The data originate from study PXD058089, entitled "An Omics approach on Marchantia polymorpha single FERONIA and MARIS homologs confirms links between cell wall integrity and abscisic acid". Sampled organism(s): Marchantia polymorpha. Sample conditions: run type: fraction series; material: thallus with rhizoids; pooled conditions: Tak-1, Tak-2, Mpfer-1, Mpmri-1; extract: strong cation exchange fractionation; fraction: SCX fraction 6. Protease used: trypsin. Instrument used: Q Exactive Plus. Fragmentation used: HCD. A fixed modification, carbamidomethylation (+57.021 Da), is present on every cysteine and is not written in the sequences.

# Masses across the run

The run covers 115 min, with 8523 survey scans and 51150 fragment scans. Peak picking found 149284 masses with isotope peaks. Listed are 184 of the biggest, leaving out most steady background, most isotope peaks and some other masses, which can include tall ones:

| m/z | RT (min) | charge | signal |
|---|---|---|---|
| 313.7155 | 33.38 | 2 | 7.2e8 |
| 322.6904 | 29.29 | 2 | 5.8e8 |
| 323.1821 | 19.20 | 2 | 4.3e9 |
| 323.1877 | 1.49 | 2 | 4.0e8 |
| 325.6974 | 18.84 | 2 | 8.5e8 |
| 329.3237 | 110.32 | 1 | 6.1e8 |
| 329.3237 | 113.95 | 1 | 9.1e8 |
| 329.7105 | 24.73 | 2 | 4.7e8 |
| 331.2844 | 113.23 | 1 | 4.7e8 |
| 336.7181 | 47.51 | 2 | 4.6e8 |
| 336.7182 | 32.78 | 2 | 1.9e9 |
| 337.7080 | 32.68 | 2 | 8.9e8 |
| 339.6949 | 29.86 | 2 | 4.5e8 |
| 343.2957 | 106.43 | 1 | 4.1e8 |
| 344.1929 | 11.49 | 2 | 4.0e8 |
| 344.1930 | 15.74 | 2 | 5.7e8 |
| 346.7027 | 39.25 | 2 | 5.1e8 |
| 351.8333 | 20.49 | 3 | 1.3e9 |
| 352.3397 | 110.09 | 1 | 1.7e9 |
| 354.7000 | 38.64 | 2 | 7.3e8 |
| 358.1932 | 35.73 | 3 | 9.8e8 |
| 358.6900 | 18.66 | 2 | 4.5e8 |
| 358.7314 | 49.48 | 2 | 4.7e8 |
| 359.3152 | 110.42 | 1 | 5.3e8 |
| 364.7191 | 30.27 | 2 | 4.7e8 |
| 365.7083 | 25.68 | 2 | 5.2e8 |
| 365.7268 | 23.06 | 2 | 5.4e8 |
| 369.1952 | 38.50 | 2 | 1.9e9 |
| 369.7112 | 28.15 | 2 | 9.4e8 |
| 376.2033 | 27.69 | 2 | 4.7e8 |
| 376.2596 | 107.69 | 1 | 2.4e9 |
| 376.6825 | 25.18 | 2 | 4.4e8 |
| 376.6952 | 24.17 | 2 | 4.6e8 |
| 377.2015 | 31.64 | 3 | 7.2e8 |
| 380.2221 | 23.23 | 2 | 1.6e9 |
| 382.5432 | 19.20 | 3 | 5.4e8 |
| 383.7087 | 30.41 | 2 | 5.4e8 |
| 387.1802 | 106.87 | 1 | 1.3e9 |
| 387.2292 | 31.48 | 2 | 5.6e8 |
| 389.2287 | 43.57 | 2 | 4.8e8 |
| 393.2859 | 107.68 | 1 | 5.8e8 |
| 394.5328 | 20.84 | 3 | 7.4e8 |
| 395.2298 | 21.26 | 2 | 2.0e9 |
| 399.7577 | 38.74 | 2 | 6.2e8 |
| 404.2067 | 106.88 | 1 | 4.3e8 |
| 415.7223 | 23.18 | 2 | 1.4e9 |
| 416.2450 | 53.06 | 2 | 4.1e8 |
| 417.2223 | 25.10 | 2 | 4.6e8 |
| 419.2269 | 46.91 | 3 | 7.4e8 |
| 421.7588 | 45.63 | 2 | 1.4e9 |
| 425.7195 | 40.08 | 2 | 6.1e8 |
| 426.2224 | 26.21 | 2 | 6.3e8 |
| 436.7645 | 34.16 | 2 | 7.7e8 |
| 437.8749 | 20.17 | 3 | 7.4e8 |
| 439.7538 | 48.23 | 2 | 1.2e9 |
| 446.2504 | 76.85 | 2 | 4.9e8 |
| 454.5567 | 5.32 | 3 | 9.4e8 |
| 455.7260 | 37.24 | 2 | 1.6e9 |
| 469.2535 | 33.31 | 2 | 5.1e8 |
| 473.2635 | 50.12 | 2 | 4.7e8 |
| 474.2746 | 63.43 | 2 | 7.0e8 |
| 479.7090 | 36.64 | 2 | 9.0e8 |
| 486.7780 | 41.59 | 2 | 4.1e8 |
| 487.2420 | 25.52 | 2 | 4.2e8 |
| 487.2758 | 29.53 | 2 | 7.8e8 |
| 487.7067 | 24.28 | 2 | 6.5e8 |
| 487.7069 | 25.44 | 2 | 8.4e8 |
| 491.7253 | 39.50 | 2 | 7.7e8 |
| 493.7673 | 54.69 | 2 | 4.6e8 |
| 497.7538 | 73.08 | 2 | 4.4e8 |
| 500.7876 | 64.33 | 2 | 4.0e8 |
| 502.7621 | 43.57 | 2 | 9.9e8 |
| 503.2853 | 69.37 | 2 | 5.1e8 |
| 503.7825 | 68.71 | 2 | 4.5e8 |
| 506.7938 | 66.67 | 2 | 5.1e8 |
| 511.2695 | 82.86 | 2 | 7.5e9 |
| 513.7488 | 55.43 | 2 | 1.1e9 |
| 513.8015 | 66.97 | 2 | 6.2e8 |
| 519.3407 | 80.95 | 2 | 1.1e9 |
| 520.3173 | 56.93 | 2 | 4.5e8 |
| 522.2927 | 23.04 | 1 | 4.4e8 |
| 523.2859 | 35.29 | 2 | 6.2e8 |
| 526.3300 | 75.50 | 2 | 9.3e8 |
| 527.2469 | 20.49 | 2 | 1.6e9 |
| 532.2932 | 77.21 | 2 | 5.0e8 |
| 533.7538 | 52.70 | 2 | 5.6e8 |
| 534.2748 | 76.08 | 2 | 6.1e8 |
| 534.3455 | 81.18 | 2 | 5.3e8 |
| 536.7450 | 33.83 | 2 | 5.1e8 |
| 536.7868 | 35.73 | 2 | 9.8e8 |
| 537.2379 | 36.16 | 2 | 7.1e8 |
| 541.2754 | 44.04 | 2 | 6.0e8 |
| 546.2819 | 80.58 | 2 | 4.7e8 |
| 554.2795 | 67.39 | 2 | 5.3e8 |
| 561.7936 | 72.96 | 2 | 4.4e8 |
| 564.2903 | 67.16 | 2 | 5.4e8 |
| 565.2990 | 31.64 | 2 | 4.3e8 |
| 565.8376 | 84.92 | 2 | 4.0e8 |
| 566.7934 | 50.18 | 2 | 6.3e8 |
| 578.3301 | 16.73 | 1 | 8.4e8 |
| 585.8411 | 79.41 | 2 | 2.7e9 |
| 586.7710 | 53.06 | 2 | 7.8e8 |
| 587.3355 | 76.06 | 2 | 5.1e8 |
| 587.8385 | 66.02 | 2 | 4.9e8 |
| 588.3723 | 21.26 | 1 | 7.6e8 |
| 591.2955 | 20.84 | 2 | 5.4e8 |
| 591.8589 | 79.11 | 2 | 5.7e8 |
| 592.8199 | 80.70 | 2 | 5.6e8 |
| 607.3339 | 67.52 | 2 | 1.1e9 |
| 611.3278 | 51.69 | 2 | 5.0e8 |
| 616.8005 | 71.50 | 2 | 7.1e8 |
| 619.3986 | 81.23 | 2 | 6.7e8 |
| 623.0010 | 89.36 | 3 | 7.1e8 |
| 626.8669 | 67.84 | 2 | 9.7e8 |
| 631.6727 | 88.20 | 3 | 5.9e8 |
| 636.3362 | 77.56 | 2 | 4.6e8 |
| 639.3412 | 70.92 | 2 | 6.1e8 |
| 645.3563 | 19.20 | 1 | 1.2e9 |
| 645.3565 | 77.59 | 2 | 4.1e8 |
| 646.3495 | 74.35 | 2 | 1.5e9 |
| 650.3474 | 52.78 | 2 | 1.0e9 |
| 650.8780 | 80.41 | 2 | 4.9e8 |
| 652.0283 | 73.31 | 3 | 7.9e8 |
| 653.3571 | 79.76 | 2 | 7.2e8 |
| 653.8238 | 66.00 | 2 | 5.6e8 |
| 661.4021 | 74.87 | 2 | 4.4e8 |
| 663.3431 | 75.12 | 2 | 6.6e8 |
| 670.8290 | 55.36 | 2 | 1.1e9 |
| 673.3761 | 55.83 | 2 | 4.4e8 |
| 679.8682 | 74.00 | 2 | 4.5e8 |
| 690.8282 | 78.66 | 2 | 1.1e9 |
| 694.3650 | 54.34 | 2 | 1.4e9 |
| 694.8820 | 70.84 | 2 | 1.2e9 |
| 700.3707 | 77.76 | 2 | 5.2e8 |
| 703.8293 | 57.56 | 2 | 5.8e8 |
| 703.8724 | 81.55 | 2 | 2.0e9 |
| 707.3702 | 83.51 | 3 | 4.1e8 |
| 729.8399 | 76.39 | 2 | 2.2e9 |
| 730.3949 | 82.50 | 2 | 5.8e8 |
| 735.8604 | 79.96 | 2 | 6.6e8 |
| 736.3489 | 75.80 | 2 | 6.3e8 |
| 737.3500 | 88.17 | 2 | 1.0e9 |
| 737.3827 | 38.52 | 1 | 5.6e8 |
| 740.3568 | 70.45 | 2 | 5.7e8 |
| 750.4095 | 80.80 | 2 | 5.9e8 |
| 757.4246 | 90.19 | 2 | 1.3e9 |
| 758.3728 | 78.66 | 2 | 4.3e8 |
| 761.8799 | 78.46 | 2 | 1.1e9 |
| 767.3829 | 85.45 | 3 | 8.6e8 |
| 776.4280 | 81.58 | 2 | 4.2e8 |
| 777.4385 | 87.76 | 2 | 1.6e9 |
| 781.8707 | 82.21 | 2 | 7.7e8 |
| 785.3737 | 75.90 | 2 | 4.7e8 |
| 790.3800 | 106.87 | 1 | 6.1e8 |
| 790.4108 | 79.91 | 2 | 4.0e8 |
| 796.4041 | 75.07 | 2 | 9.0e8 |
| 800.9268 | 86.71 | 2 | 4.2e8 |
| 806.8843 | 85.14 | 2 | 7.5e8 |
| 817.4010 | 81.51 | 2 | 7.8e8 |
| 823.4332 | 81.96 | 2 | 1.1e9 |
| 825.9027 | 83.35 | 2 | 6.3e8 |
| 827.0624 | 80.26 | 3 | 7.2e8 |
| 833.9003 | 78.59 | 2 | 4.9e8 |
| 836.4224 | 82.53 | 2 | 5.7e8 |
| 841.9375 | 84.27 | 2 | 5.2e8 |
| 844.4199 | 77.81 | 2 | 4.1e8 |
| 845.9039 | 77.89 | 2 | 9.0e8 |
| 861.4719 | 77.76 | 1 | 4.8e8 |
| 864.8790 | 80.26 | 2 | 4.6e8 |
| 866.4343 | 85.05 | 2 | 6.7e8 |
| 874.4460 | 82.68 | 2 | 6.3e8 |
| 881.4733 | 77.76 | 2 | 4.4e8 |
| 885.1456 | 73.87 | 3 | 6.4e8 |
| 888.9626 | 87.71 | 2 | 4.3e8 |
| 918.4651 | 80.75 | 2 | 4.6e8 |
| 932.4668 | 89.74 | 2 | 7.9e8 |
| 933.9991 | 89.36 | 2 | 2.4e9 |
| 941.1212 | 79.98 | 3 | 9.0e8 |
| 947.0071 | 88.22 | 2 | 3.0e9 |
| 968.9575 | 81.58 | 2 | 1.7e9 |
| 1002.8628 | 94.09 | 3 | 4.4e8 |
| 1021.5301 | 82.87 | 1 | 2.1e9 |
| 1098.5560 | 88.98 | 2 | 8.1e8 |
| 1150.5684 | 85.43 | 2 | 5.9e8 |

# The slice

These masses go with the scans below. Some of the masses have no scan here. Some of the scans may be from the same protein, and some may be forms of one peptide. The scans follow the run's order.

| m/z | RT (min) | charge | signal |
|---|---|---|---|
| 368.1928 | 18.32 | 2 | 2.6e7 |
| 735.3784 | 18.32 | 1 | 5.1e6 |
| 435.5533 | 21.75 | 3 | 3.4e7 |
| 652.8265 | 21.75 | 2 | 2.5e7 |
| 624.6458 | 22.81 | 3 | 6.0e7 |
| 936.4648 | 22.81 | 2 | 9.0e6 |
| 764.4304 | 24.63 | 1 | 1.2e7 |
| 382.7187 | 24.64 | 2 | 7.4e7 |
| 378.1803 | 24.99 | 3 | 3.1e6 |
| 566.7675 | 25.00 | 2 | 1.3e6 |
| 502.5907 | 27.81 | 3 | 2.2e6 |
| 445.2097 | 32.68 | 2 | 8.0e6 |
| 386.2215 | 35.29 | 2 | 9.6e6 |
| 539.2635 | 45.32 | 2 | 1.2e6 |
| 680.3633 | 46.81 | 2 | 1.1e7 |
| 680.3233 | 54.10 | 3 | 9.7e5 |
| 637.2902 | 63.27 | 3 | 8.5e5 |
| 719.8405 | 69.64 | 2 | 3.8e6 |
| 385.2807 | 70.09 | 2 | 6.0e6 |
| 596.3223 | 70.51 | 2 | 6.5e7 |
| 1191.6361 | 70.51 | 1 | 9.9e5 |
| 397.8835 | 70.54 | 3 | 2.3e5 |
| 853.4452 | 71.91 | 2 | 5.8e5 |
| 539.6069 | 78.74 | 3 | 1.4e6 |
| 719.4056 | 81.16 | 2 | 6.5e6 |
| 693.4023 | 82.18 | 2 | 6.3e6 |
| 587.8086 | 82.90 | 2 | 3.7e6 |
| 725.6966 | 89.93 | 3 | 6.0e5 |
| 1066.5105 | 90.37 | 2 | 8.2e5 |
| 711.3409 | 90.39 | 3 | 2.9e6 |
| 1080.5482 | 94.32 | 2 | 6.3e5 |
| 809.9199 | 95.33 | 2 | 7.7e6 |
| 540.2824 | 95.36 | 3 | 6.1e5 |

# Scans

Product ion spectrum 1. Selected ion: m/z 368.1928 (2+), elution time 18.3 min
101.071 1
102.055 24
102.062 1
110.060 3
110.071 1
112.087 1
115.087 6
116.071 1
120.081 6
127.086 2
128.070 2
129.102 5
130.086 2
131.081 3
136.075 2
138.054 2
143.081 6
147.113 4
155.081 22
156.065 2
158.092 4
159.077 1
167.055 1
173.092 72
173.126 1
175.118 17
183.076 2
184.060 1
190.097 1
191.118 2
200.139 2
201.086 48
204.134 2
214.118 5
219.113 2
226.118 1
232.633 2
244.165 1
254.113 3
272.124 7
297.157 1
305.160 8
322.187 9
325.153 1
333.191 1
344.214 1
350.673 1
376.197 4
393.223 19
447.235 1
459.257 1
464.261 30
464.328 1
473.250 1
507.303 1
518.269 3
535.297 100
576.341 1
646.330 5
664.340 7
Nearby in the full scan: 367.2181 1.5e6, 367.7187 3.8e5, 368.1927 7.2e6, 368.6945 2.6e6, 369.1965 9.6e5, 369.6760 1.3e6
What each peak is:
175.118  y1 +R
322.187  y2 +F
393.223  y3 +A
464.261  y4 +A
232.633  y4^2+
535.297  y5 +A
664.340  y6 +E
201.086  b2 +AE
272.124  b3 +A
158.092  y1-NH3
305.160  y2-NH3
376.197  y3-NH3
447.235  y4-NH3
518.269  y5-NH3
646.330  y6-H2O
183.076  b2-H2O
254.113  b3-H2O
325.153  b4-H2O
173.092  a2
115.087  internal AA-CO
143.081  internal AA
191.118  internal AF-CO
214.118  internal AAA
219.113  internal AF
102.055  imm E
112.087  imm R-NH3
120.081  imm F
Putative peptide: AEAAAFR
Reliability: high, 99%
Next best: none close
Protein: threonine--tRNA ligase (Mp_1g23020, A0AAF6ATB1)

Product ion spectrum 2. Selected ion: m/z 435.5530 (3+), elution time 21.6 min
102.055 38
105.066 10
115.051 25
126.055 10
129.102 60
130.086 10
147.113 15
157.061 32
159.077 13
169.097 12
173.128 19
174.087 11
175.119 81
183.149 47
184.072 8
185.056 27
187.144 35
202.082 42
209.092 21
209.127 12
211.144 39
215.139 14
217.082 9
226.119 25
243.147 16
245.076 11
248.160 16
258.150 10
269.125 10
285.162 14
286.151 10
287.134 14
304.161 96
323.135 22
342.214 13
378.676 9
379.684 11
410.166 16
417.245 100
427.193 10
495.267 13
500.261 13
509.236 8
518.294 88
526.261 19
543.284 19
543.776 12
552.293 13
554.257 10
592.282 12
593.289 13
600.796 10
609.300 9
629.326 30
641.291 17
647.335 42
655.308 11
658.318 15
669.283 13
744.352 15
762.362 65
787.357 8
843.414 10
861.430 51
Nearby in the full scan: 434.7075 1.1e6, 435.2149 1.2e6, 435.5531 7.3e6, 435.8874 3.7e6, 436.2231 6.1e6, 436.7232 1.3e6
What each peak is:
175.119  y1 +R
304.161  y2 +E
417.245  y3 +I
209.127  y3^2+
518.294  y4 +T
647.335  y5 +E
762.362  y6 +D
861.430  y7 +V
495.267  y8^2+ +K
552.293  y9^2+ +N
202.082  b2 +SN
543.284  b5 +NKV
658.318  b6 +D
787.357  b7 +E
286.151  y2-H2O
287.134  y2-NH3
629.326  y5-H2O
744.352  y6-H2O
843.414  y7-H2O
543.776  y9-NH3^2+
600.796  y10-NH3^2+
184.072  b2-H2O
185.056  b2-NH3
427.193  b4-NH3
526.261  b5-NH3
641.291  b6-NH3
174.087  a2
187.144  internal TI-CO
215.139  internal TI
217.082  internal DE-CO
243.147  internal NK
245.076  internal DE
342.214  internal NKV
102.055  imm E
Putative peptide: SNNKVDETIER
Reliability: high, 99%
Next best: none close
Protein: 6-phosphogluconate dehydrogenase, decarboxylating (Mp_5g10660, A0AAF6BH09)

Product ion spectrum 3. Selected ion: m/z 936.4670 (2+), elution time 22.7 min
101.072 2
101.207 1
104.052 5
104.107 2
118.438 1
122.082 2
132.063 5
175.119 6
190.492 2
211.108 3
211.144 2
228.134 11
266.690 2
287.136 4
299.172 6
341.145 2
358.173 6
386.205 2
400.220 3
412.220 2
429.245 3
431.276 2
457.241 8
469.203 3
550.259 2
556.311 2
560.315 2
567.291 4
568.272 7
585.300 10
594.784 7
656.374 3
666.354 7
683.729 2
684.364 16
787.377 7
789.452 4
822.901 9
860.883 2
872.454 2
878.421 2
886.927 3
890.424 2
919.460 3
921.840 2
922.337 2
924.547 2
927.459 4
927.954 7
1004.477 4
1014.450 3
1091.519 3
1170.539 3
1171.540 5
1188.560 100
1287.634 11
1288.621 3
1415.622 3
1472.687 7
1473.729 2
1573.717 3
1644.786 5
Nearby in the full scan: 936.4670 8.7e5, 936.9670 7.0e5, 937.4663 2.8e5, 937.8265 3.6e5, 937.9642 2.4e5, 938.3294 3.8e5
What each peak is:
175.119  y1 +R
431.276  y3 +QK
560.315  y4 +E
890.424  y7 +NSE
1004.477  y9 +GG
1091.519  y10 +S
1188.560  y11 +P
594.784  y11^2+
1287.634  y12 +V
787.377  y15^2+ +TGQ
1644.786  y16 +A
822.901  y16^2+
886.927  y17^2+ +Q
228.134  b2 +VQ
299.172  b3 +A
400.220  b4 +T
457.241  b5 +G
585.300  b6 +Q
684.364  b7 +V
1170.539  y11-H2O
1171.540  y11-NH3
878.421  y17-NH3^2+
211.108  b2-NH3
567.291  b6-H2O
568.272  b6-NH3
666.354  b7-H2O
429.245  a5
656.374  a7
927.459  prec-H2O^2+
927.954  prec-NH3^2+
287.136  internal TGQ
358.173  internal QATG
386.205  internal EQK
412.220  internal QVPS
101.072  imm Q
Putative peptide: VQATGQVPSGGNSEEQKR
Reliability: high, 99%
Next best: none close
Protein: threonine--tRNA ligase (Mp_1g23020, A0AAF6ATB1)

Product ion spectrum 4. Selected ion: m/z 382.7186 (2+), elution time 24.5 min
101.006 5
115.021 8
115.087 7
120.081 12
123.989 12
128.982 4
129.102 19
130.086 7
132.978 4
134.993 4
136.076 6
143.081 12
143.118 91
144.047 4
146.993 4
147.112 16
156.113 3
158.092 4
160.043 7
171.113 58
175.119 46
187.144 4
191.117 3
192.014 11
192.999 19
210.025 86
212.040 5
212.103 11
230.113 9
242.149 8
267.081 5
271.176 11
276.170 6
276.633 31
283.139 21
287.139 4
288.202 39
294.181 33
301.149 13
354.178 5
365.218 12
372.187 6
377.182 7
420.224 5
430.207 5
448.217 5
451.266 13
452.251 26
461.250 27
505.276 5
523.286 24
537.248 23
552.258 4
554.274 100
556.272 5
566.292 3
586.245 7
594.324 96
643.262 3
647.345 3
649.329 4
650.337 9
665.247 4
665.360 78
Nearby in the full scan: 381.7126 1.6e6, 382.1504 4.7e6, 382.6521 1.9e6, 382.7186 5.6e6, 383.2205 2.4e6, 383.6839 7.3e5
What each peak is:
147.112  y1 +K
294.181  y2 +F
365.218  y3 +A
452.251  y4 +S
523.286  y5 +A
594.324  y6 +A
665.360  y7 +A
171.113  b2 +VA
242.149  b3 +A
129.102  y1-H2O
130.086  y1-NH3
276.170  y2-H2O
505.276  y5-H2O
647.345  y7-H2O
143.118  a2
115.087  internal AA-CO
143.081  internal AA
212.103  internal AAS-H2O
230.113  internal AAS
301.149  internal AAAS
377.182  internal ASAF
120.081  imm F
Putative peptide: VAAASAFK
Reliability: high, 99%
Next best: none close
Protein: 6-phosphogluconate dehydrogenase, decarboxylating (Mp_5g10660, A0AAF6BH09)

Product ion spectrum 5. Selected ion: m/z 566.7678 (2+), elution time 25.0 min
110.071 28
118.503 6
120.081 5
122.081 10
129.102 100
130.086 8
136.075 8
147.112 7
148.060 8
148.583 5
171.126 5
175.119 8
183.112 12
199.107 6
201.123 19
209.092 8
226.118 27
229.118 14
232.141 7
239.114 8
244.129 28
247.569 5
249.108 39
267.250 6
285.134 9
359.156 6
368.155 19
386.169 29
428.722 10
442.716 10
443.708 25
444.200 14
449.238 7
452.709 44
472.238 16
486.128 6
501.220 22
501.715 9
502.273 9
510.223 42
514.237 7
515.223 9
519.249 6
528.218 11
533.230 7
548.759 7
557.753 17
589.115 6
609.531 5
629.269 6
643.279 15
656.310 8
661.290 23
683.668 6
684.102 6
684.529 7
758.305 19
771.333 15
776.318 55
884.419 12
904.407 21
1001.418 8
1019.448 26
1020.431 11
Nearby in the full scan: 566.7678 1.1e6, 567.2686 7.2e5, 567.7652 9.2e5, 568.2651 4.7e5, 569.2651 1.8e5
What each peak is:
148.060  y1 +E
249.108  y2 +T
386.169  y3 +H
533.230  y4 +F
661.290  y6 +GA
776.318  y7 +D
904.407  y8 +K
452.709  y8^2+
1019.448  y9 +D
510.223  y9^2+
229.118  b2 +ID
472.238  b4 +KD
884.419  b8
442.716  b8^2+
368.155  y3-H2O
515.223  y4-H2O
643.279  y6-H2O
758.305  y7-H2O
443.708  y8-H2O^2+
444.200  y8-NH3^2+
1001.418  y9-H2O
501.220  y9-H2O^2+
501.715  y9-NH3^2+
201.123  a2
557.753  prec-H2O^2+
239.114  internal HT
244.129  internal DK
285.134  internal FH
359.156  internal DKD
110.071  imm H
120.081  imm F
Putative peptide: IDKDGAFHTE
Reliability: high, 99%
Next best: none close
Protein: 6-phosphogluconate dehydrogenase, decarboxylating (Mp_5g10660, A0AAF6BH09)

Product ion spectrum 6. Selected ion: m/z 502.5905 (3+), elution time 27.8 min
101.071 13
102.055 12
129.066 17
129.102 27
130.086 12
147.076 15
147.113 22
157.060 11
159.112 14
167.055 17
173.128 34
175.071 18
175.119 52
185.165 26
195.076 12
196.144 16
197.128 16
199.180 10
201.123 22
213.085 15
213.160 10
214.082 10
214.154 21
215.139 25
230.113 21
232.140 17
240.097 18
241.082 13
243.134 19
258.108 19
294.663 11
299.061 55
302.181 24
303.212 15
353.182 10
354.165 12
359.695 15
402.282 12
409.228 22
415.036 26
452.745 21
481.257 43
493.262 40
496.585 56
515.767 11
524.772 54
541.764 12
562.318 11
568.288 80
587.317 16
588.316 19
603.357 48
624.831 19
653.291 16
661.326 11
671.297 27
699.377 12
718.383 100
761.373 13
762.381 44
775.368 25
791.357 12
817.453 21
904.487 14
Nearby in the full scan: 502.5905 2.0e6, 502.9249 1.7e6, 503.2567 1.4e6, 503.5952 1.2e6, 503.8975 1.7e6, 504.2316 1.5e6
What each peak is:
175.119  y1 +R
303.212  y2 +K
402.282  y3 +V
603.357  y5 +SN
302.181  y5^2+
718.383  y6 +D
359.695  y6^2+
817.453  y7 +V
409.228  y7^2+
904.487  y8 +S
452.745  y8^2+
481.257  y9^2+ +G
524.772  y10^2+ +S
568.288  y11^2+ +S
624.831  y12^2+ +L
258.108  b2 +QE
515.767  y10-H2O^2+
240.097  b2-H2O
241.082  b2-NH3
353.182  b3-H2O
354.165  b3-NH3
671.297  b7-H2O
101.071  a1
230.113  a2
496.585  prec-H2O^3+
147.076  internal SS-CO
157.060  internal SS-H2O
173.128  internal LS-CO
175.071  internal SS
201.123  internal LS
215.139  internal EL-CO
243.134  internal EL
102.055  imm E
Putative peptide: QELSSGSVDSNVKR
Reliability: high, 99%
Next best: none close
Protein: V-type proton ATPase subunit G (AXG93_1988s1240, A0A176VVJ0)

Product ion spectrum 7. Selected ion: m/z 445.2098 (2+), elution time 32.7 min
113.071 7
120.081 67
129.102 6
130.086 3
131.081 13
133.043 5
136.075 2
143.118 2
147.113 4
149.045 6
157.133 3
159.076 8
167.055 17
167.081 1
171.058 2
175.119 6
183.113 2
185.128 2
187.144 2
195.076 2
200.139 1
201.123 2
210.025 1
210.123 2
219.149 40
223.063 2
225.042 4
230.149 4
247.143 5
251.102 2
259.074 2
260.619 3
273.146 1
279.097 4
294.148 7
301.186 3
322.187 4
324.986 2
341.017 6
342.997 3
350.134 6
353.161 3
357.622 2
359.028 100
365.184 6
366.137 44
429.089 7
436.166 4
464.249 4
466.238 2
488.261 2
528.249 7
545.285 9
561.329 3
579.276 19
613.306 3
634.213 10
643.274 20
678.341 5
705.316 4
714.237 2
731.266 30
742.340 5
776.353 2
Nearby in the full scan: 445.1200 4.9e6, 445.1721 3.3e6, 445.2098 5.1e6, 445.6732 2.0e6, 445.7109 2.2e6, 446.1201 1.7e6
What each peak is:
147.113  y1 +K
294.148  y2 +M(ox)
365.184  y3 +A
528.249  y4 +Y
643.274  y5 +D
742.340  y6 +V
247.143  b2 +FV
129.102  y1-H2O
130.086  y1-NH3
230.149  y2-CH4SO
301.186  y3-CH4SO
464.249  y4-CH4SO
579.276  y5-CH4SO
678.341  y6-CH4SO
219.149  a2
350.134  internal DYA
120.081  imm F
136.075  imm Y
Putative peptide: FVDYAM(ox)K
Reliability: high, 99%
Next best: none close
Protein: threonine--tRNA ligase (Mp_1g23020, A0AAF6ATB1)

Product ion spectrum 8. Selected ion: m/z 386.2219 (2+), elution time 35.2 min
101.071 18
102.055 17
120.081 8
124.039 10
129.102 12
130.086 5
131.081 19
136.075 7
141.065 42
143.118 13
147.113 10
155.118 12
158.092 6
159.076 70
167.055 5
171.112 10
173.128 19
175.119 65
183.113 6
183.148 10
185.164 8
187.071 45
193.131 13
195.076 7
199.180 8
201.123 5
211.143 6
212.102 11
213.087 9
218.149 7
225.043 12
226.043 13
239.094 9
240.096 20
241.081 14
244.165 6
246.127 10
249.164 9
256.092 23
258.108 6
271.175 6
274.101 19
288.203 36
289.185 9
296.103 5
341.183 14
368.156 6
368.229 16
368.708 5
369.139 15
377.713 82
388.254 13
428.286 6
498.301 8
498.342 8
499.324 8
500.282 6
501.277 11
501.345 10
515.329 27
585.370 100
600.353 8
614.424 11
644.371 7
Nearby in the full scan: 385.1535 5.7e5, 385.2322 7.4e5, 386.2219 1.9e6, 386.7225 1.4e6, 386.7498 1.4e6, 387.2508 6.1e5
What each peak is: none made
Putative peptide: unknown

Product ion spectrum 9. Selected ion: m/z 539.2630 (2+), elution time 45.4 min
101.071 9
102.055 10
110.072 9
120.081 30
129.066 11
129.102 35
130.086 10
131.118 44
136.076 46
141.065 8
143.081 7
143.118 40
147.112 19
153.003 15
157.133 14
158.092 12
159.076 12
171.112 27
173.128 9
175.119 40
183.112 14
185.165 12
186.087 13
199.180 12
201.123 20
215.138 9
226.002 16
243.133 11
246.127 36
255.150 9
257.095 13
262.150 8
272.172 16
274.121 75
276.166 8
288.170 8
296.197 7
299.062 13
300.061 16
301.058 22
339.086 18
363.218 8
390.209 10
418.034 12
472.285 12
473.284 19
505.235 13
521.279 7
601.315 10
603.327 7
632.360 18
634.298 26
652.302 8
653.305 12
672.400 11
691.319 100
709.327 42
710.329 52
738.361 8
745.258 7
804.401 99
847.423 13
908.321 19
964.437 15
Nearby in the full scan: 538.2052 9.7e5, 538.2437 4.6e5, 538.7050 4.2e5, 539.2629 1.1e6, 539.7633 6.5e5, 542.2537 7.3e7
What each peak is:
175.119  y1 +R
276.166  y2 +T
634.298  y5 +PCT
691.319  y6 +G
804.401  y7 +I
964.437  y8 +C
274.121  b2 +LC
158.092  y1-NH3
246.127  a2
Putative peptide: LCIGPCTTR
Reliability: high, 99%
Next best: none close
Protein: threonine--tRNA ligase (Mp_1g23020, A0AAF6ATB1)

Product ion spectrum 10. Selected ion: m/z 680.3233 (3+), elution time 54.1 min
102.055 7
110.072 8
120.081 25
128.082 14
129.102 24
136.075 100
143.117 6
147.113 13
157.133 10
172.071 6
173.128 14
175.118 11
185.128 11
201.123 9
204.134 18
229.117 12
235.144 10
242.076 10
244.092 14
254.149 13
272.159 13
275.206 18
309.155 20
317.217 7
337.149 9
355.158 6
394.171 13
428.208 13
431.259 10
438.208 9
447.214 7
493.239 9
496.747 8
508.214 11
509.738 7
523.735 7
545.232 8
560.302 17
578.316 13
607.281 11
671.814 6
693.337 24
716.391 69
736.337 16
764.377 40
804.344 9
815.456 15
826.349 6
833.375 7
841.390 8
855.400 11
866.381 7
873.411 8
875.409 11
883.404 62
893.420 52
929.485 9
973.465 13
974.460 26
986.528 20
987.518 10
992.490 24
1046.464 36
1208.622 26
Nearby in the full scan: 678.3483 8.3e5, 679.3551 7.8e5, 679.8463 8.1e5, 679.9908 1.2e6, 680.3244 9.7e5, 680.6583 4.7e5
What each peak is:
147.113  y1 +K
275.206  y2 +K
578.316  y5 +TSD
693.337  y6 +D
764.377  y7 +A
893.420  y8 +E
447.214  y8^2+
992.490  y9 +V
496.747  y9^2+
841.390  y15^2+
244.092  b2 +DQ
736.337  b7
883.404  b8 +F
1046.464  b9 +Y
523.735  b9^2+
129.102  y1-H2O
560.302  y5-H2O
875.409  y8-H2O
438.208  y8-H2O^2+
671.814  y12-NH3^2+
866.381  b8-NH3
201.123  internal VE-CO
229.117  internal VE
102.055  imm E
110.072  imm H
120.081  imm F
136.075  imm Y
Putative peptide: DQLHNAGFYVEADTSDKK via the M+1 peak
Reliability: high, 99%
Next best: none close
Protein: threonine--tRNA ligase (Mp_1g23020, A0AAF6ATB1)

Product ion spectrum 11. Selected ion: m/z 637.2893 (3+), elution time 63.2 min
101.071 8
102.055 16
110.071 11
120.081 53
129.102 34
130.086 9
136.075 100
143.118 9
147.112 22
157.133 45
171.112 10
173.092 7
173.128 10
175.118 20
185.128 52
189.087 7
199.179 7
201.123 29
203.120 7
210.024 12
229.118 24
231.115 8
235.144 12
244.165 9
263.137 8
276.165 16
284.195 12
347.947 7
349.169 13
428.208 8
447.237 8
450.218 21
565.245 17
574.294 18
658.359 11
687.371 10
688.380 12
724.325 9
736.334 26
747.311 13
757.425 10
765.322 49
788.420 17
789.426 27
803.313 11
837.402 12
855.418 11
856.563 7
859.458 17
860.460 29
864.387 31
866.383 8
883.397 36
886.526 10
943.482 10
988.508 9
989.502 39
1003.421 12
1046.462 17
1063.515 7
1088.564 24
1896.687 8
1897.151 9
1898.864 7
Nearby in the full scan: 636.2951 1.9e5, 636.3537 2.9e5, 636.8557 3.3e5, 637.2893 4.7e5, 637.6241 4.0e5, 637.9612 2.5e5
What each peak is:
147.112  y1 +K
349.169  y3 +SD
450.218  y4 +T
565.245  y5 +D
765.322  y7 +EA
864.387  y8 +V
736.334  b7
883.397  b8 +F
1046.462  b9 +Y
129.102  y1-H2O
130.086  y1-NH3
747.311  y7-H2O
866.383  b8-NH3
101.071  imm Q
102.055  imm E
110.071  imm H
120.081  imm F
136.075  imm Y
Putative peptide: DQLHNAGFYVEADTSDK
Reliability: high, 98%
Next best: none close
Protein: threonine--tRNA ligase (Mp_1g23020, A0AAF6ATB1)
Probably co-isolated: AIVEATLQEAAR, charge 2, m/z 636.35; its peaks: y1 175.118, b2 185.128, b3 284.195, y5 574.294, y6 687.371, y7 788.420, y8 859.458

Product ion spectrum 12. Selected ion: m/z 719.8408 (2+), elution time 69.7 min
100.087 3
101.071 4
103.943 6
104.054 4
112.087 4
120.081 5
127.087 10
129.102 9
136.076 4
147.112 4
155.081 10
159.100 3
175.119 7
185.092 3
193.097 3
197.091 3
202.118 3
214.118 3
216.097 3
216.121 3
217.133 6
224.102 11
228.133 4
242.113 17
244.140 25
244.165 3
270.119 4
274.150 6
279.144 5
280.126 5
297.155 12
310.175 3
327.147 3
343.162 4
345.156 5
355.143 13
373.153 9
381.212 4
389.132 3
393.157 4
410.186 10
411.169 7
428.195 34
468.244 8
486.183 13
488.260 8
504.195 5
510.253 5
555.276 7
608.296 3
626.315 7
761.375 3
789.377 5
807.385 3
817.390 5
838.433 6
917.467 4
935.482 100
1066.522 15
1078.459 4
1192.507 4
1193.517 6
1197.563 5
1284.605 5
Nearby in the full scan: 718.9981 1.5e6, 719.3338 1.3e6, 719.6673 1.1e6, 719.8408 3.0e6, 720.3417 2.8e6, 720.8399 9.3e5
What each peak is:
147.112  y1 +K
310.175  y2 +Y
381.212  y3 +A
510.253  y4 +E
838.433  y8
935.482  y9 +P
468.244  y9^2+
1066.522  y10 +M
1197.563  y11 +M
1284.605  y12 +S
155.081  b2 +GP
242.113  b3 +S
373.153  b4 +M
504.195  b5 +M
129.102  y1-H2O
917.467  y9-H2O
224.102  b3-H2O
355.143  b4-H2O
486.183  b5-H2O
127.087  a2
214.118  a3
345.156  a4
185.092  internal PS
216.097  internal GGT
555.276  internal PGGTLE
104.054  imm M
136.076  imm Y
Putative peptide: GPSMMPGGTLEAYK
Reliability: high, 99%
Next best: none close
Protein: 6-phosphogluconate dehydrogenase, decarboxylating (Mp_5g10660, A0AAF6BH09)

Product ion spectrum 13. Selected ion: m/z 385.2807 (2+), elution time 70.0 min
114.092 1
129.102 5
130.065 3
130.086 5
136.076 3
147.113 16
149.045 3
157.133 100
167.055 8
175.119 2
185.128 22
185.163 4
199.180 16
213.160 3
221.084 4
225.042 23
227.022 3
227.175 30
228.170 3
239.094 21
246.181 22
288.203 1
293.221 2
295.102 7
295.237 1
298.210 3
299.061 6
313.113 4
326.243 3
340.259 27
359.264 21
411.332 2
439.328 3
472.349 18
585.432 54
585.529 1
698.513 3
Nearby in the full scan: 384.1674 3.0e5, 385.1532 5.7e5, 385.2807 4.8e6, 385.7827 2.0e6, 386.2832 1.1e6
What each peak is:
147.113  y1 +K
246.181  y2 +V
359.264  y3 +L
472.349  y4 +I
585.432  y5 +I
293.221  y5^2+
698.513  y6 +I
185.128  b2 +AI
298.210  b3 +I
129.102  y1-H2O
130.086  y1-NH3
228.170  y2-H2O
157.133  a2
185.163  internal LV-CO
199.180  internal II-CO
213.160  internal LV
227.175  internal II
326.243  internal ILV
340.259  internal III
439.328  internal IILV
Putative peptide: AIIILVK
Reliability: medium, 75%
Next best: AILLLVK [very low, 20%]
Protein: 6-phosphogluconate dehydrogenase, decarboxylating (Mp_5g10660, A0AAF6BH09)

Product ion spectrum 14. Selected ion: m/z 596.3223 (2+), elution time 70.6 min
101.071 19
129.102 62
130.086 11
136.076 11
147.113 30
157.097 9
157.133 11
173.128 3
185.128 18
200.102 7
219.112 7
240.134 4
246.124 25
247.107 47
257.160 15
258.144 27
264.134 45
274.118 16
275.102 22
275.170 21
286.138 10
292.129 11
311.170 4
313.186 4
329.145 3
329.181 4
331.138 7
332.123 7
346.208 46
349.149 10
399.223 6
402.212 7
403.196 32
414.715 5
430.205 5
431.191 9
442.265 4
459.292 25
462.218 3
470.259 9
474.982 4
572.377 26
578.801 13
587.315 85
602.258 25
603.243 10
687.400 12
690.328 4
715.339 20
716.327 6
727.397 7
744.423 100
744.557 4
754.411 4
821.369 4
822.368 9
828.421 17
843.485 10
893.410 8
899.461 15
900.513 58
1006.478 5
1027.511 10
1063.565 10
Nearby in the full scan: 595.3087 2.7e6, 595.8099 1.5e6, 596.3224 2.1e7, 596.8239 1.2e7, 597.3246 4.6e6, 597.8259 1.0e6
What each peak is:
147.113  y1 +K
275.170  y2 +Q
346.208  y3 +A
459.292  y4 +L
572.377  y5 +I
687.400  y6 +D
744.423  y7 +G
843.485  y8 +V
900.513  y9 +G
1063.565  y10 +Y
292.129  b2 +QY
349.149  b3 +G
129.102  y1-H2O
130.086  y1-NH3
257.160  y2-H2O
258.144  y2-NH3
329.181  y3-NH3
442.265  y4-NH3
727.397  y7-NH3
274.118  b2-H2O
275.102  b2-NH3
331.138  b3-H2O
332.123  b3-NH3
430.205  b4-H2O
431.191  b4-NH3
602.258  b6-H2O
603.243  b6-NH3
715.339  b7-H2O
716.327  b7-NH3
828.421  b8-H2O
899.461  b9-H2O
1027.511  b10-H2O
101.071  a1
264.134  a2
587.315  prec-H2O^2+
157.097  internal GV
157.133  internal LA-CO
185.128  internal LA
200.102  internal AQ
286.138  internal GDI
313.186  internal LAQ
329.145  internal GVGD
399.223  internal GDIL
136.076  imm Y
Putative peptide: QYGVGDILAQK
Reliability: high, 99%
Next best: none close
Protein: 6-phosphogluconate dehydrogenase, decarboxylating (Mp_5g10660, A0AAF6BH09)

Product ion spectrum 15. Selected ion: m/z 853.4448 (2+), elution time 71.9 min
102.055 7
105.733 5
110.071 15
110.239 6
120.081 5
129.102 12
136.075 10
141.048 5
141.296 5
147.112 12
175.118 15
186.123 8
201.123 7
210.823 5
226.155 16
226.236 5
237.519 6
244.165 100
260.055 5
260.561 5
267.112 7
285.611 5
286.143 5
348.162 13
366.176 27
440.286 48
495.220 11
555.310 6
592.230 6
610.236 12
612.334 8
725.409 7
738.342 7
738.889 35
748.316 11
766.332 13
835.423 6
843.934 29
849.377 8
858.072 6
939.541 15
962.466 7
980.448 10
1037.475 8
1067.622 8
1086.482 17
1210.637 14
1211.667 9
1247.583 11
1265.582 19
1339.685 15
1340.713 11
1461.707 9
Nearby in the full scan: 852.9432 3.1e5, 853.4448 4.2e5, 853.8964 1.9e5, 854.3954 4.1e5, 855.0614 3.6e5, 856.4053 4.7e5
What each peak is:
147.112  y1 +K
244.165  y2 +P
440.286  y4 +PV
555.310  y5 +D
612.334  y6 +G
725.409  y7 +L
939.541  y9 +TL
1210.637  y12 +DGV
1339.685  y13 +E
738.889  y14^2+ +H
366.176  b3 +EVH
495.220  b4 +E
610.236  b5 +D
766.332  b7 +GV
980.448  b9 +TL
1265.582  b12 +LGD
1461.707  b14 +PV
129.102  y1-H2O
226.155  y2-H2O
348.162  b3-H2O
592.230  b5-H2O
748.316  b7-H2O
849.377  b8-H2O
962.466  b9-H2O
1247.583  b12-H2O
102.055  a1
201.123  a2
738.342  a7
843.934  prec-H2O^2+
110.071  imm H
Putative peptide: EVHEDGVTLLGDPVPK via the M+1 peak
Reliability: high, 99%
Next best: none close
Protein: Cytochrome P450 (AXG93_793s1060, A0A176W385)

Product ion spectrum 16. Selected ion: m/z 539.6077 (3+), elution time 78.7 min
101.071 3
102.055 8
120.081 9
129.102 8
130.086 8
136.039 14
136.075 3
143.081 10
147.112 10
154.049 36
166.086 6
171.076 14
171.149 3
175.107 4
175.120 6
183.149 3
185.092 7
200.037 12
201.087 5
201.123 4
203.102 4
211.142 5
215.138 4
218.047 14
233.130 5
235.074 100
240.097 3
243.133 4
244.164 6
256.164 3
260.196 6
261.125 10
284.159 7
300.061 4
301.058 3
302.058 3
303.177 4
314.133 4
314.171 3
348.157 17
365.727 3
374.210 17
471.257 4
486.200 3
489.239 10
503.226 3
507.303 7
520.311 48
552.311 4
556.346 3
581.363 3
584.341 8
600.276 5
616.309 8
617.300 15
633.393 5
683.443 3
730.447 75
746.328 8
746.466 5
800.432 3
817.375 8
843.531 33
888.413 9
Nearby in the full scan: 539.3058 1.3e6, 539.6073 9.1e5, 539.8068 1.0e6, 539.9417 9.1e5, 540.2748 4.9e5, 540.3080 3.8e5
What each peak is:
175.120  y1 +R
303.177  y2 +Q
374.210  y3 +A
489.239  y4 +D
617.300  y5 +Q
817.375  y7 +AE
888.413  y8 +A
503.226  b5
616.309  b6 +L
800.432  b8 +LA
600.276  y5-NH3
486.200  b5-NH3
552.311  b6-CH4SO
101.071  imm Q
102.055  imm E
Putative peptide: GGIQM(ox)LLAAEQDAQR
Reliability: fairly high, 90%
Next best: none close
Protein: V-type proton ATPase subunit G (AXG93_1988s1240, A0A176VVJ0)

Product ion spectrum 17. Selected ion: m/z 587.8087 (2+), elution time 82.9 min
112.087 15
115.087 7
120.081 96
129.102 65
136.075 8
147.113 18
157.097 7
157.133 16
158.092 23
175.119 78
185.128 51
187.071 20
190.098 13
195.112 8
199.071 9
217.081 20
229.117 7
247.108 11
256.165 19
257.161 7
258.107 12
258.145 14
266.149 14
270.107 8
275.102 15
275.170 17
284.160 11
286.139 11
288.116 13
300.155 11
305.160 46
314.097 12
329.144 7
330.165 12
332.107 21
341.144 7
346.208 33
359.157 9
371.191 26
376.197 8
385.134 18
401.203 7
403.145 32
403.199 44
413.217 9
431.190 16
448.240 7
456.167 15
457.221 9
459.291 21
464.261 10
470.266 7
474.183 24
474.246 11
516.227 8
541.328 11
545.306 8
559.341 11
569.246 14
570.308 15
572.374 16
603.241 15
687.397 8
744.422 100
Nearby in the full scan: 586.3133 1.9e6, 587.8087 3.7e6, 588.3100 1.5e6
Relative to scan 14, the neutral mass is about 17.03 Da lighter. Recurring here: that scan's y1, y2, y3, y4, y5, y6 and y7. Shifted by that mass: scan 14's b2 to 275.102.
What each peak is:
147.113  y1 +K
275.170  y2 +Q
346.208  y3 +A
459.291  y4 +L
572.374  y5 +I
687.397  y6 +D
744.422  y7 +G
275.102  b2 +(pyro)-QY
431.190  b4 +GV
603.241  b6 +GD
129.102  y1-H2O
257.161  y2-H2O
258.145  y2-NH3
247.108  a2
403.199  a4
286.139  internal GDI
329.144  internal GVGD
136.075  imm Y
Putative peptide: (pyro)-QYGVGDILAQK
Reliability: high, 99%
Next best: none close
Protein: 6-phosphogluconate dehydrogenase, decarboxylating (Mp_5g10660, A0AAF6BH09)

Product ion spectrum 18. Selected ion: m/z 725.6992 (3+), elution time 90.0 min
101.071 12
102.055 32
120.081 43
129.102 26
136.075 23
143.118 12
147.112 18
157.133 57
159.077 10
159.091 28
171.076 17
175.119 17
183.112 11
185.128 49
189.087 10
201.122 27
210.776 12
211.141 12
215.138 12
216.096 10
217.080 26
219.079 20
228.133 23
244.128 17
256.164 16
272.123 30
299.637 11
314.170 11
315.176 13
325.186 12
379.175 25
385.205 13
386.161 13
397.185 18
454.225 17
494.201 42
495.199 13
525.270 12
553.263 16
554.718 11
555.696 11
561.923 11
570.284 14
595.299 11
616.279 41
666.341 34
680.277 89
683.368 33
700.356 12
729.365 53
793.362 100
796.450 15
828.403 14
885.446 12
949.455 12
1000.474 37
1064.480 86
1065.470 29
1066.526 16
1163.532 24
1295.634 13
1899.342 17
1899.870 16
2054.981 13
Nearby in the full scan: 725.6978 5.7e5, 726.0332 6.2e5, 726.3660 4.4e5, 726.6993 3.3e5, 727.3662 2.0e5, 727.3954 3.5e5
What each peak is:
175.119  y1 +R
379.175  y3 +M(ox)G
494.201  y4 +D
680.277  y5 +W
793.362  y6 +L
397.185  y6^2+
949.455  y8 +GV
1064.480  y9 +N(deam)
1163.532  y10 +V
185.128  b2 +AL
256.164  b3 +A
385.205  b4 +E
570.284  b6 +NA
683.368  b7 +L
796.450  b8 +I
315.176  y3-CH4SO
616.279  y5-CH4SO
729.365  y6-CH4SO
1000.474  y9-CH4SO
553.263  b6-NH3
666.341  b7-NH3
157.133  a2
183.112  internal IS-H2O
189.087  internal SE-CO
201.122  internal IS
217.080  internal SE
272.123  internal VN(deam)G
314.170  internal LAE
102.055  imm E
159.091  imm W
Putative peptide: ALAENALISEVN(deam)GVLWDM(ox)GR
Reliability: fairly high, 90%
Next best: none close
Protein: threonine--tRNA ligase (Mp_1g23020, A0AAF6ATB1)

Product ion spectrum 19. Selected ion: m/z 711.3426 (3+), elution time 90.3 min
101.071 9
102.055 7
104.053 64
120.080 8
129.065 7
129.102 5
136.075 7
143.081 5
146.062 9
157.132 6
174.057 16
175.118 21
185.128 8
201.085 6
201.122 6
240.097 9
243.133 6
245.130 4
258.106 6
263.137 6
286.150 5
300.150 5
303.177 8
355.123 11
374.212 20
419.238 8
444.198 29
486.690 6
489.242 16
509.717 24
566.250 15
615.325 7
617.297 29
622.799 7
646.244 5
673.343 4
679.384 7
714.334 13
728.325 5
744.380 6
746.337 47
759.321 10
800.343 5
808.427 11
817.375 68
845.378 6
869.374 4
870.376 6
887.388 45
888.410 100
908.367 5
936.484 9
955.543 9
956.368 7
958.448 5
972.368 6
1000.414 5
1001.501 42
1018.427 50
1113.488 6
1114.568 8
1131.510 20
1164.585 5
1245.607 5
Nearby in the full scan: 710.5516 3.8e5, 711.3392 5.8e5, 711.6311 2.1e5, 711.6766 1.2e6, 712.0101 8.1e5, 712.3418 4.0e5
Compared with scan 16, this peptide measures about 515.20 Da heavier. Shared peaks include that scan's y1, y2, y3, y4, y5, y7 and y8. Shifted by that mass: scan 16's b5 to 1018.427 (b9 here), b6 to 1131.510 (b10 here).
What each peak is:
175.118  y1 +R
303.177  y2 +Q
374.212  y3 +A
489.242  y4 +D
617.297  y5 +Q
746.337  y6 +E
817.375  y7 +A
888.410  y8 +A
1001.501  y9 +L
1114.568  y10 +L
1245.607  y11 +M
174.057  b1 +(ac)-M
646.244  b6
887.388  b8 +IQ
444.198  b8^2+
1018.427  b9 +M
509.717  b9^2+
1131.510  b10 +L
622.799  b11^2+ +L
286.150  y2-NH3
300.150  y5-H2O^2+
728.325  y6-H2O
800.343  y7-NH3
869.374  b8-H2O
1000.414  b9-H2O
1113.488  b10-H2O
146.062  a1
143.081  internal AA
157.132  internal LA-CO
185.128  internal LA
201.085  internal AE
240.097  internal EQ-H2O
245.130  internal ML
258.106  internal EQ
101.071  imm Q
102.055  imm E
104.053  imm M
Putative peptide: (ac)-MDDKGGIQMLLAAEQDAQR
Reliability: high, 99%
Next best: none close
Protein: V-type proton ATPase subunit G (AXG93_1988s1240, A0A176VVJ0)

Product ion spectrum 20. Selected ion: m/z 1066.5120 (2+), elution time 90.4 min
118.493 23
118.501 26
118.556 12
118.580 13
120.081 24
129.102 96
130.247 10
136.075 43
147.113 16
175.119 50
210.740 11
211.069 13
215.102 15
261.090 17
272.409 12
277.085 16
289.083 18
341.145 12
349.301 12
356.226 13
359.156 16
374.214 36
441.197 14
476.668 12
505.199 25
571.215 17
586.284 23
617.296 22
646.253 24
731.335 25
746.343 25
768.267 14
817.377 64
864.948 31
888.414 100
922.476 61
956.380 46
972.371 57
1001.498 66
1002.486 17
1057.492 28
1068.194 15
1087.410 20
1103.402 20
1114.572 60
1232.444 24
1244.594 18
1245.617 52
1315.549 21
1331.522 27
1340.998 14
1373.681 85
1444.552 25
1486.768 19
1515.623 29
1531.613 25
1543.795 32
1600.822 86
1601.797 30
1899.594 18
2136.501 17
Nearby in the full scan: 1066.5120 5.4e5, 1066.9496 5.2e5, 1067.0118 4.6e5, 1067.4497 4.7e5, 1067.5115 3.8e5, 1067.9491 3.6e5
Same neutral mass as scan 19, in a different charge state and at about the same time. Recurring here: scan 19's y3, y5, y6, y7, y8, y9, y10 and y11.
What each peak is:
175.119  y1 +R
374.214  y3 +AQ
617.296  y5 +QD
746.343  y6 +E
817.377  y7 +A
888.414  y8 +A
1001.498  y9 +L
1114.572  y10 +L
1245.617  y11 +M
1373.681  y12 +Q
1486.768  y13 +I
1543.795  y14 +G
1600.822  y15 +G
864.948  y16^2+ +K
922.476  y17^2+ +D
289.083  b2 +(ac)-MD
646.253  b6
1244.594  b11
571.215  b5-H2O
261.090  a2
1057.492  prec-H2O^2+
356.226  internal KGGI
359.156  internal DDK
Putative peptide: (ac)-MDDKGGIQMLLAAEQDAQR
Reliability: high, 99%
Next best: none close
Protein: V-type proton ATPase subunit G (AXG93_1988s1240, A0A176VVJ0)

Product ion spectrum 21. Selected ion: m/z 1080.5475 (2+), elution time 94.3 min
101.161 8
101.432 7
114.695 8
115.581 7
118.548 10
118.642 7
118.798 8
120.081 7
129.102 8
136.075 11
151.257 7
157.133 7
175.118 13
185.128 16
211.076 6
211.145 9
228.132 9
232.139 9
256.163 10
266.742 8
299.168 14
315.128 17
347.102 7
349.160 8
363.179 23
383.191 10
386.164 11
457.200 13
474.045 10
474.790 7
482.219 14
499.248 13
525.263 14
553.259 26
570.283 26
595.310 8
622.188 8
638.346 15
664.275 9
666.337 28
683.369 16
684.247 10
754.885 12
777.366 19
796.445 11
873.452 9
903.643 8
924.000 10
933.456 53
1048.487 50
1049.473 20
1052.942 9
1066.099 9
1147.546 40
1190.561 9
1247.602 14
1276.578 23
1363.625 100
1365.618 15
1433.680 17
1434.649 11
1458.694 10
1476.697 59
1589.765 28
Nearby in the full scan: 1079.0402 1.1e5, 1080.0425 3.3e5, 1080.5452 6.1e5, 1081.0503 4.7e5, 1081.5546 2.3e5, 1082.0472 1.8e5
What each peak is:
175.118  y1 +R
232.139  y2 +G
363.179  y3 +M
664.275  y5 +WD
777.366  y6 +L
933.456  y8 +GV
1048.487  y9 +N(deam)
1147.546  y10 +V
1276.578  y11 +E
1363.625  y12 +S
1476.697  y13 +I
1589.765  y14 +L
185.128  b2 +AL
256.163  b3 +A
499.248  b5 +EN
570.283  b6 +A
683.369  b7 +L
796.445  b8 +I
1458.694  y13-H2O
482.219  b5-NH3
553.259  b6-NH3
666.337  b7-NH3
157.133  a2
299.168  internal NAL
315.128  internal AEN
386.164  internal AENA
Putative peptide: ALAENALISEVN(deam)GVLWDMGR via the M+1 peak
Reliability: fairly high, 90%
Next best: none close
Protein: threonine--tRNA ligase (Mp_1g23020, A0AAF6ATB1)

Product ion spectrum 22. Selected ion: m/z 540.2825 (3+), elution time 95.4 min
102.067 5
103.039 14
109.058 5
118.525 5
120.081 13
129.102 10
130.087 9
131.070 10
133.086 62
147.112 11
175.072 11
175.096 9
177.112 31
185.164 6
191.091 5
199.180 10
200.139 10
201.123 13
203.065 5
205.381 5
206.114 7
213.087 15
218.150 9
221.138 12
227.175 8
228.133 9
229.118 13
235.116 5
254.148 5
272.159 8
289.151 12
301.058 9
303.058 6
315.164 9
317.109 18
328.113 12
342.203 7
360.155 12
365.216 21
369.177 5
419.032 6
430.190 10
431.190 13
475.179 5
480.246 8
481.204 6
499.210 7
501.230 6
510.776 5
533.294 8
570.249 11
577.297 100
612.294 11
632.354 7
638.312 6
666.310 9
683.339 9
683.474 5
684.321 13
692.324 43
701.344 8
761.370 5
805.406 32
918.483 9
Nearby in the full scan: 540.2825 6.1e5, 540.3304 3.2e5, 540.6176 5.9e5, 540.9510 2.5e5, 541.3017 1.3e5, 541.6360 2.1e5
What each peak is:
147.112  y1 +K
218.150  y2 +A
365.216  y3 +F
480.246  y4 +D
577.297  y5 +P
289.151  y5^2+
692.324  y6 +D
805.406  y7 +L
918.483  y8 +L
203.065  b2 +DS
317.109  b3 +N
430.190  b4 +I
501.230  b5 +A
701.344  b7 +SL
129.102  y1-H2O
130.087  y1-NH3
200.139  y2-H2O
201.123  y2-NH3
570.249  b6-H2O
683.339  b7-H2O
684.321  b7-NH3
175.072  a2
199.180  internal LL-CO
213.087  internal DP
227.175  internal LL
228.133  internal NI
229.118  internal LD
254.148  internal IAS-H2O
272.159  internal IAS
315.164  internal SNI
328.113  internal DPD
342.203  internal LLD
360.155  internal PDF
431.190  internal PDFA
475.179  internal DPDF
120.081  imm F
Putative peptide: DSNIASLLLDPDFAK
Reliability: high, 99%
Next best: none close
Protein: 6-phosphogluconate dehydrogenase, decarboxylating (Mp_5g10660, A0AAF6BH09)

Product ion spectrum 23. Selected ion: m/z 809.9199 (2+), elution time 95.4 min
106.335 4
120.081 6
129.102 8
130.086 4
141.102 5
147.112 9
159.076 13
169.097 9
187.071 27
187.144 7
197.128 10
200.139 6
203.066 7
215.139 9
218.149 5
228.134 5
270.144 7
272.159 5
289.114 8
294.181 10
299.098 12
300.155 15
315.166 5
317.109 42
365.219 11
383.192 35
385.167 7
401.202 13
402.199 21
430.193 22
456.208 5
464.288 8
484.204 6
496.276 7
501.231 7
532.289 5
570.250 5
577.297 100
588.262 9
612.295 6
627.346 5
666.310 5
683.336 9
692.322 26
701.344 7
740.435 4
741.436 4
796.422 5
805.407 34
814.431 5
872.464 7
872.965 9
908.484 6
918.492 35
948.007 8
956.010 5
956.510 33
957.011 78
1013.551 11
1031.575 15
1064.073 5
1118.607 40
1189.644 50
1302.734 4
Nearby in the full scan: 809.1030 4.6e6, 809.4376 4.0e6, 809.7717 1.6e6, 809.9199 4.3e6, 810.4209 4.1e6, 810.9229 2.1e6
Same neutral mass as scan 22, at another charge and at about the same time. Shared peaks include scan 22's b7, y1, y2, y3, y5, y6, y7 and y8.
What each peak is:
147.112  y1 +K
218.149  y2 +A
365.219  y3 +F
577.297  y5 +PD
692.322  y6 +D
805.407  y7 +L
918.492  y8 +L
1031.575  y9 +L
1118.607  y10 +S
1189.644  y11 +A
1302.734  y12 +I
203.066  b2 +DS
317.109  b3 +N
430.193  b4 +I
501.231  b5 +A
588.262  b6 +S
701.344  b7 +L
814.431  b8 +L
129.102  y1-H2O
130.086  y1-NH3
200.139  y2-H2O
299.098  b3-H2O
484.204  b5-NH3
570.250  b6-H2O
683.336  b7-H2O
796.422  b8-H2O
289.114  a3
402.199  a4
159.076  internal AS
228.134  internal NI
272.159  internal IAS
315.166  internal SNI
120.081  imm F
Putative peptide: DSNIASLLLDPDFAK
Reliability: high, 99%
Next best: none close
Protein: 6-phosphogluconate dehydrogenase, decarboxylating (Mp_5g10660, A0AAF6BH09)
Probably co-isolated: DALTLPATTTDEDKLVLYGLFK, charge 3, m/z 808.77; its peaks: b2 187.071, y2 294.181, b3 300.155, b4 401.202, y4 464.288, y5 627.346, y6 740.435

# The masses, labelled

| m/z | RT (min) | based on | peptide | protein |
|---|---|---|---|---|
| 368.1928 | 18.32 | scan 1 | AEAAAFR | threonine--tRNA ligase (A0AAF6ATB1) |
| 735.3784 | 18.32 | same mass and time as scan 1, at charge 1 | AEAAAFR | threonine--tRNA ligase (A0AAF6ATB1) |
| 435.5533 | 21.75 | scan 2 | SNNKVDETIER | 6-phosphogluconate dehydrogenase, decarboxylating (A0AAF6BH09) |
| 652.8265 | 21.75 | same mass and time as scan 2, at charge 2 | SNNKVDETIER | 6-phosphogluconate dehydrogenase, decarboxylating (A0AAF6BH09) |
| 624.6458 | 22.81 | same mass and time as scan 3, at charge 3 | VQATGQVPSGGNSEEQKR | threonine--tRNA ligase (A0AAF6ATB1) |
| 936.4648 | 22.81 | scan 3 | VQATGQVPSGGNSEEQKR | threonine--tRNA ligase (A0AAF6ATB1) |
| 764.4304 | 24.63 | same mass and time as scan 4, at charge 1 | VAAASAFK | 6-phosphogluconate dehydrogenase, decarboxylating (A0AAF6BH09) |
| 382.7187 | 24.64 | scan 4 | VAAASAFK | 6-phosphogluconate dehydrogenase, decarboxylating (A0AAF6BH09) |
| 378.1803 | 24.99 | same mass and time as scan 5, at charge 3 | IDKDGAFHTE | 6-phosphogluconate dehydrogenase, decarboxylating (A0AAF6BH09) |
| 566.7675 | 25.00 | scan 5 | IDKDGAFHTE | 6-phosphogluconate dehydrogenase, decarboxylating (A0AAF6BH09) |
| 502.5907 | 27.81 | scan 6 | QELSSGSVDSNVKR | V-type proton ATPase subunit G (A0A176VVJ0) |
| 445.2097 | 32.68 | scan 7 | FVDYAM(ox)K | threonine--tRNA ligase (A0AAF6ATB1) |
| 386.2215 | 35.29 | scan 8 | unknown | - |
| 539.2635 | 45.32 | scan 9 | LCIGPCTTR | threonine--tRNA ligase (A0AAF6ATB1) |
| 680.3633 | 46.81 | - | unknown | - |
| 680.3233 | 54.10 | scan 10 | DQLHNAGFYVEADTSDKK via the M+1 peak | threonine--tRNA ligase (A0AAF6ATB1) |
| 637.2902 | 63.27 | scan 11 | DQLHNAGFYVEADTSDK | threonine--tRNA ligase (A0AAF6ATB1) |
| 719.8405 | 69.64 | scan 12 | GPSMMPGGTLEAYK | 6-phosphogluconate dehydrogenase, decarboxylating (A0AAF6BH09) |
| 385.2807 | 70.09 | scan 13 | AIIILVK (I or L uncertain) | 6-phosphogluconate dehydrogenase, decarboxylating (A0AAF6BH09) |
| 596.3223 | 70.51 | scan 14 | QYGVGDILAQK | 6-phosphogluconate dehydrogenase, decarboxylating (A0AAF6BH09) |
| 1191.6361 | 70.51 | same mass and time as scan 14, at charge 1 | QYGVGDILAQK | 6-phosphogluconate dehydrogenase, decarboxylating (A0AAF6BH09) |
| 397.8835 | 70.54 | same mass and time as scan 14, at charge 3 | QYGVGDILAQK | 6-phosphogluconate dehydrogenase, decarboxylating (A0AAF6BH09) |
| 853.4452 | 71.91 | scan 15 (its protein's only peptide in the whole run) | EVHEDGVTLLGDPVPK via the M+1 peak | Cytochrome P450 (A0A176W385) (rests on one peptide) |
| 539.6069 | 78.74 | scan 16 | GGIQM(ox)LLAAEQDAQR | V-type proton ATPase subunit G (A0A176VVJ0) |
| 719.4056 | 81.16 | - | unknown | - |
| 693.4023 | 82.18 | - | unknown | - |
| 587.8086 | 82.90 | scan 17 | (pyro)-QYGVGDILAQK | 6-phosphogluconate dehydrogenase, decarboxylating (A0AAF6BH09) |
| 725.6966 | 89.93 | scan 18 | ALAENALISEVN(deam)GVLWDM(ox)GR | threonine--tRNA ligase (A0AAF6ATB1) |
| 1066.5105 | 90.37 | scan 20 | (ac)-MDDKGGIQMLLAAEQDAQR | V-type proton ATPase subunit G (A0A176VVJ0) |
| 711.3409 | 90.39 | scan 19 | (ac)-MDDKGGIQMLLAAEQDAQR | V-type proton ATPase subunit G (A0A176VVJ0) |
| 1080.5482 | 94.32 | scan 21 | ALAENALISEVN(deam)GVLWDMGR via the M+1 peak | threonine--tRNA ligase (A0AAF6ATB1) |
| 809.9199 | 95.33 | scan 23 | DSNIASLLLDPDFAK | 6-phosphogluconate dehydrogenase, decarboxylating (A0AAF6BH09) |
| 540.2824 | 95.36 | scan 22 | DSNIASLLLDPDFAK | 6-phosphogluconate dehydrogenase, decarboxylating (A0AAF6BH09) |

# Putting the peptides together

- Scans 1, 3, 7, 9, 10, 11, 18 and 21: 7 peptides of threonine--tRNA ligase (Mp_1g23020, A0AAF6ATB1). These scans cover residues 43-60, 117-136, 178-186, 637-643, 646-663 and 716-722 of its 722 residues.
- Scans 2, 4, 5, 12, 13, 14, 17, 22 and 23: 7 peptides of 6-phosphogluconate dehydrogenase, decarboxylating (Mp_5g10660, A0AAF6BH09). These scans cover residues 38-48, 75-81, 143-156, 303-321, 392-406 and 467-476 of its 490 residues.
- Scans 6, 16, 19 and 20: 3 peptides of V-type proton ATPase subunit G (AXG93_1988s1240, A0A176VVJ0). These scans cover residues 1-19 and 58-71 of its 107 residues.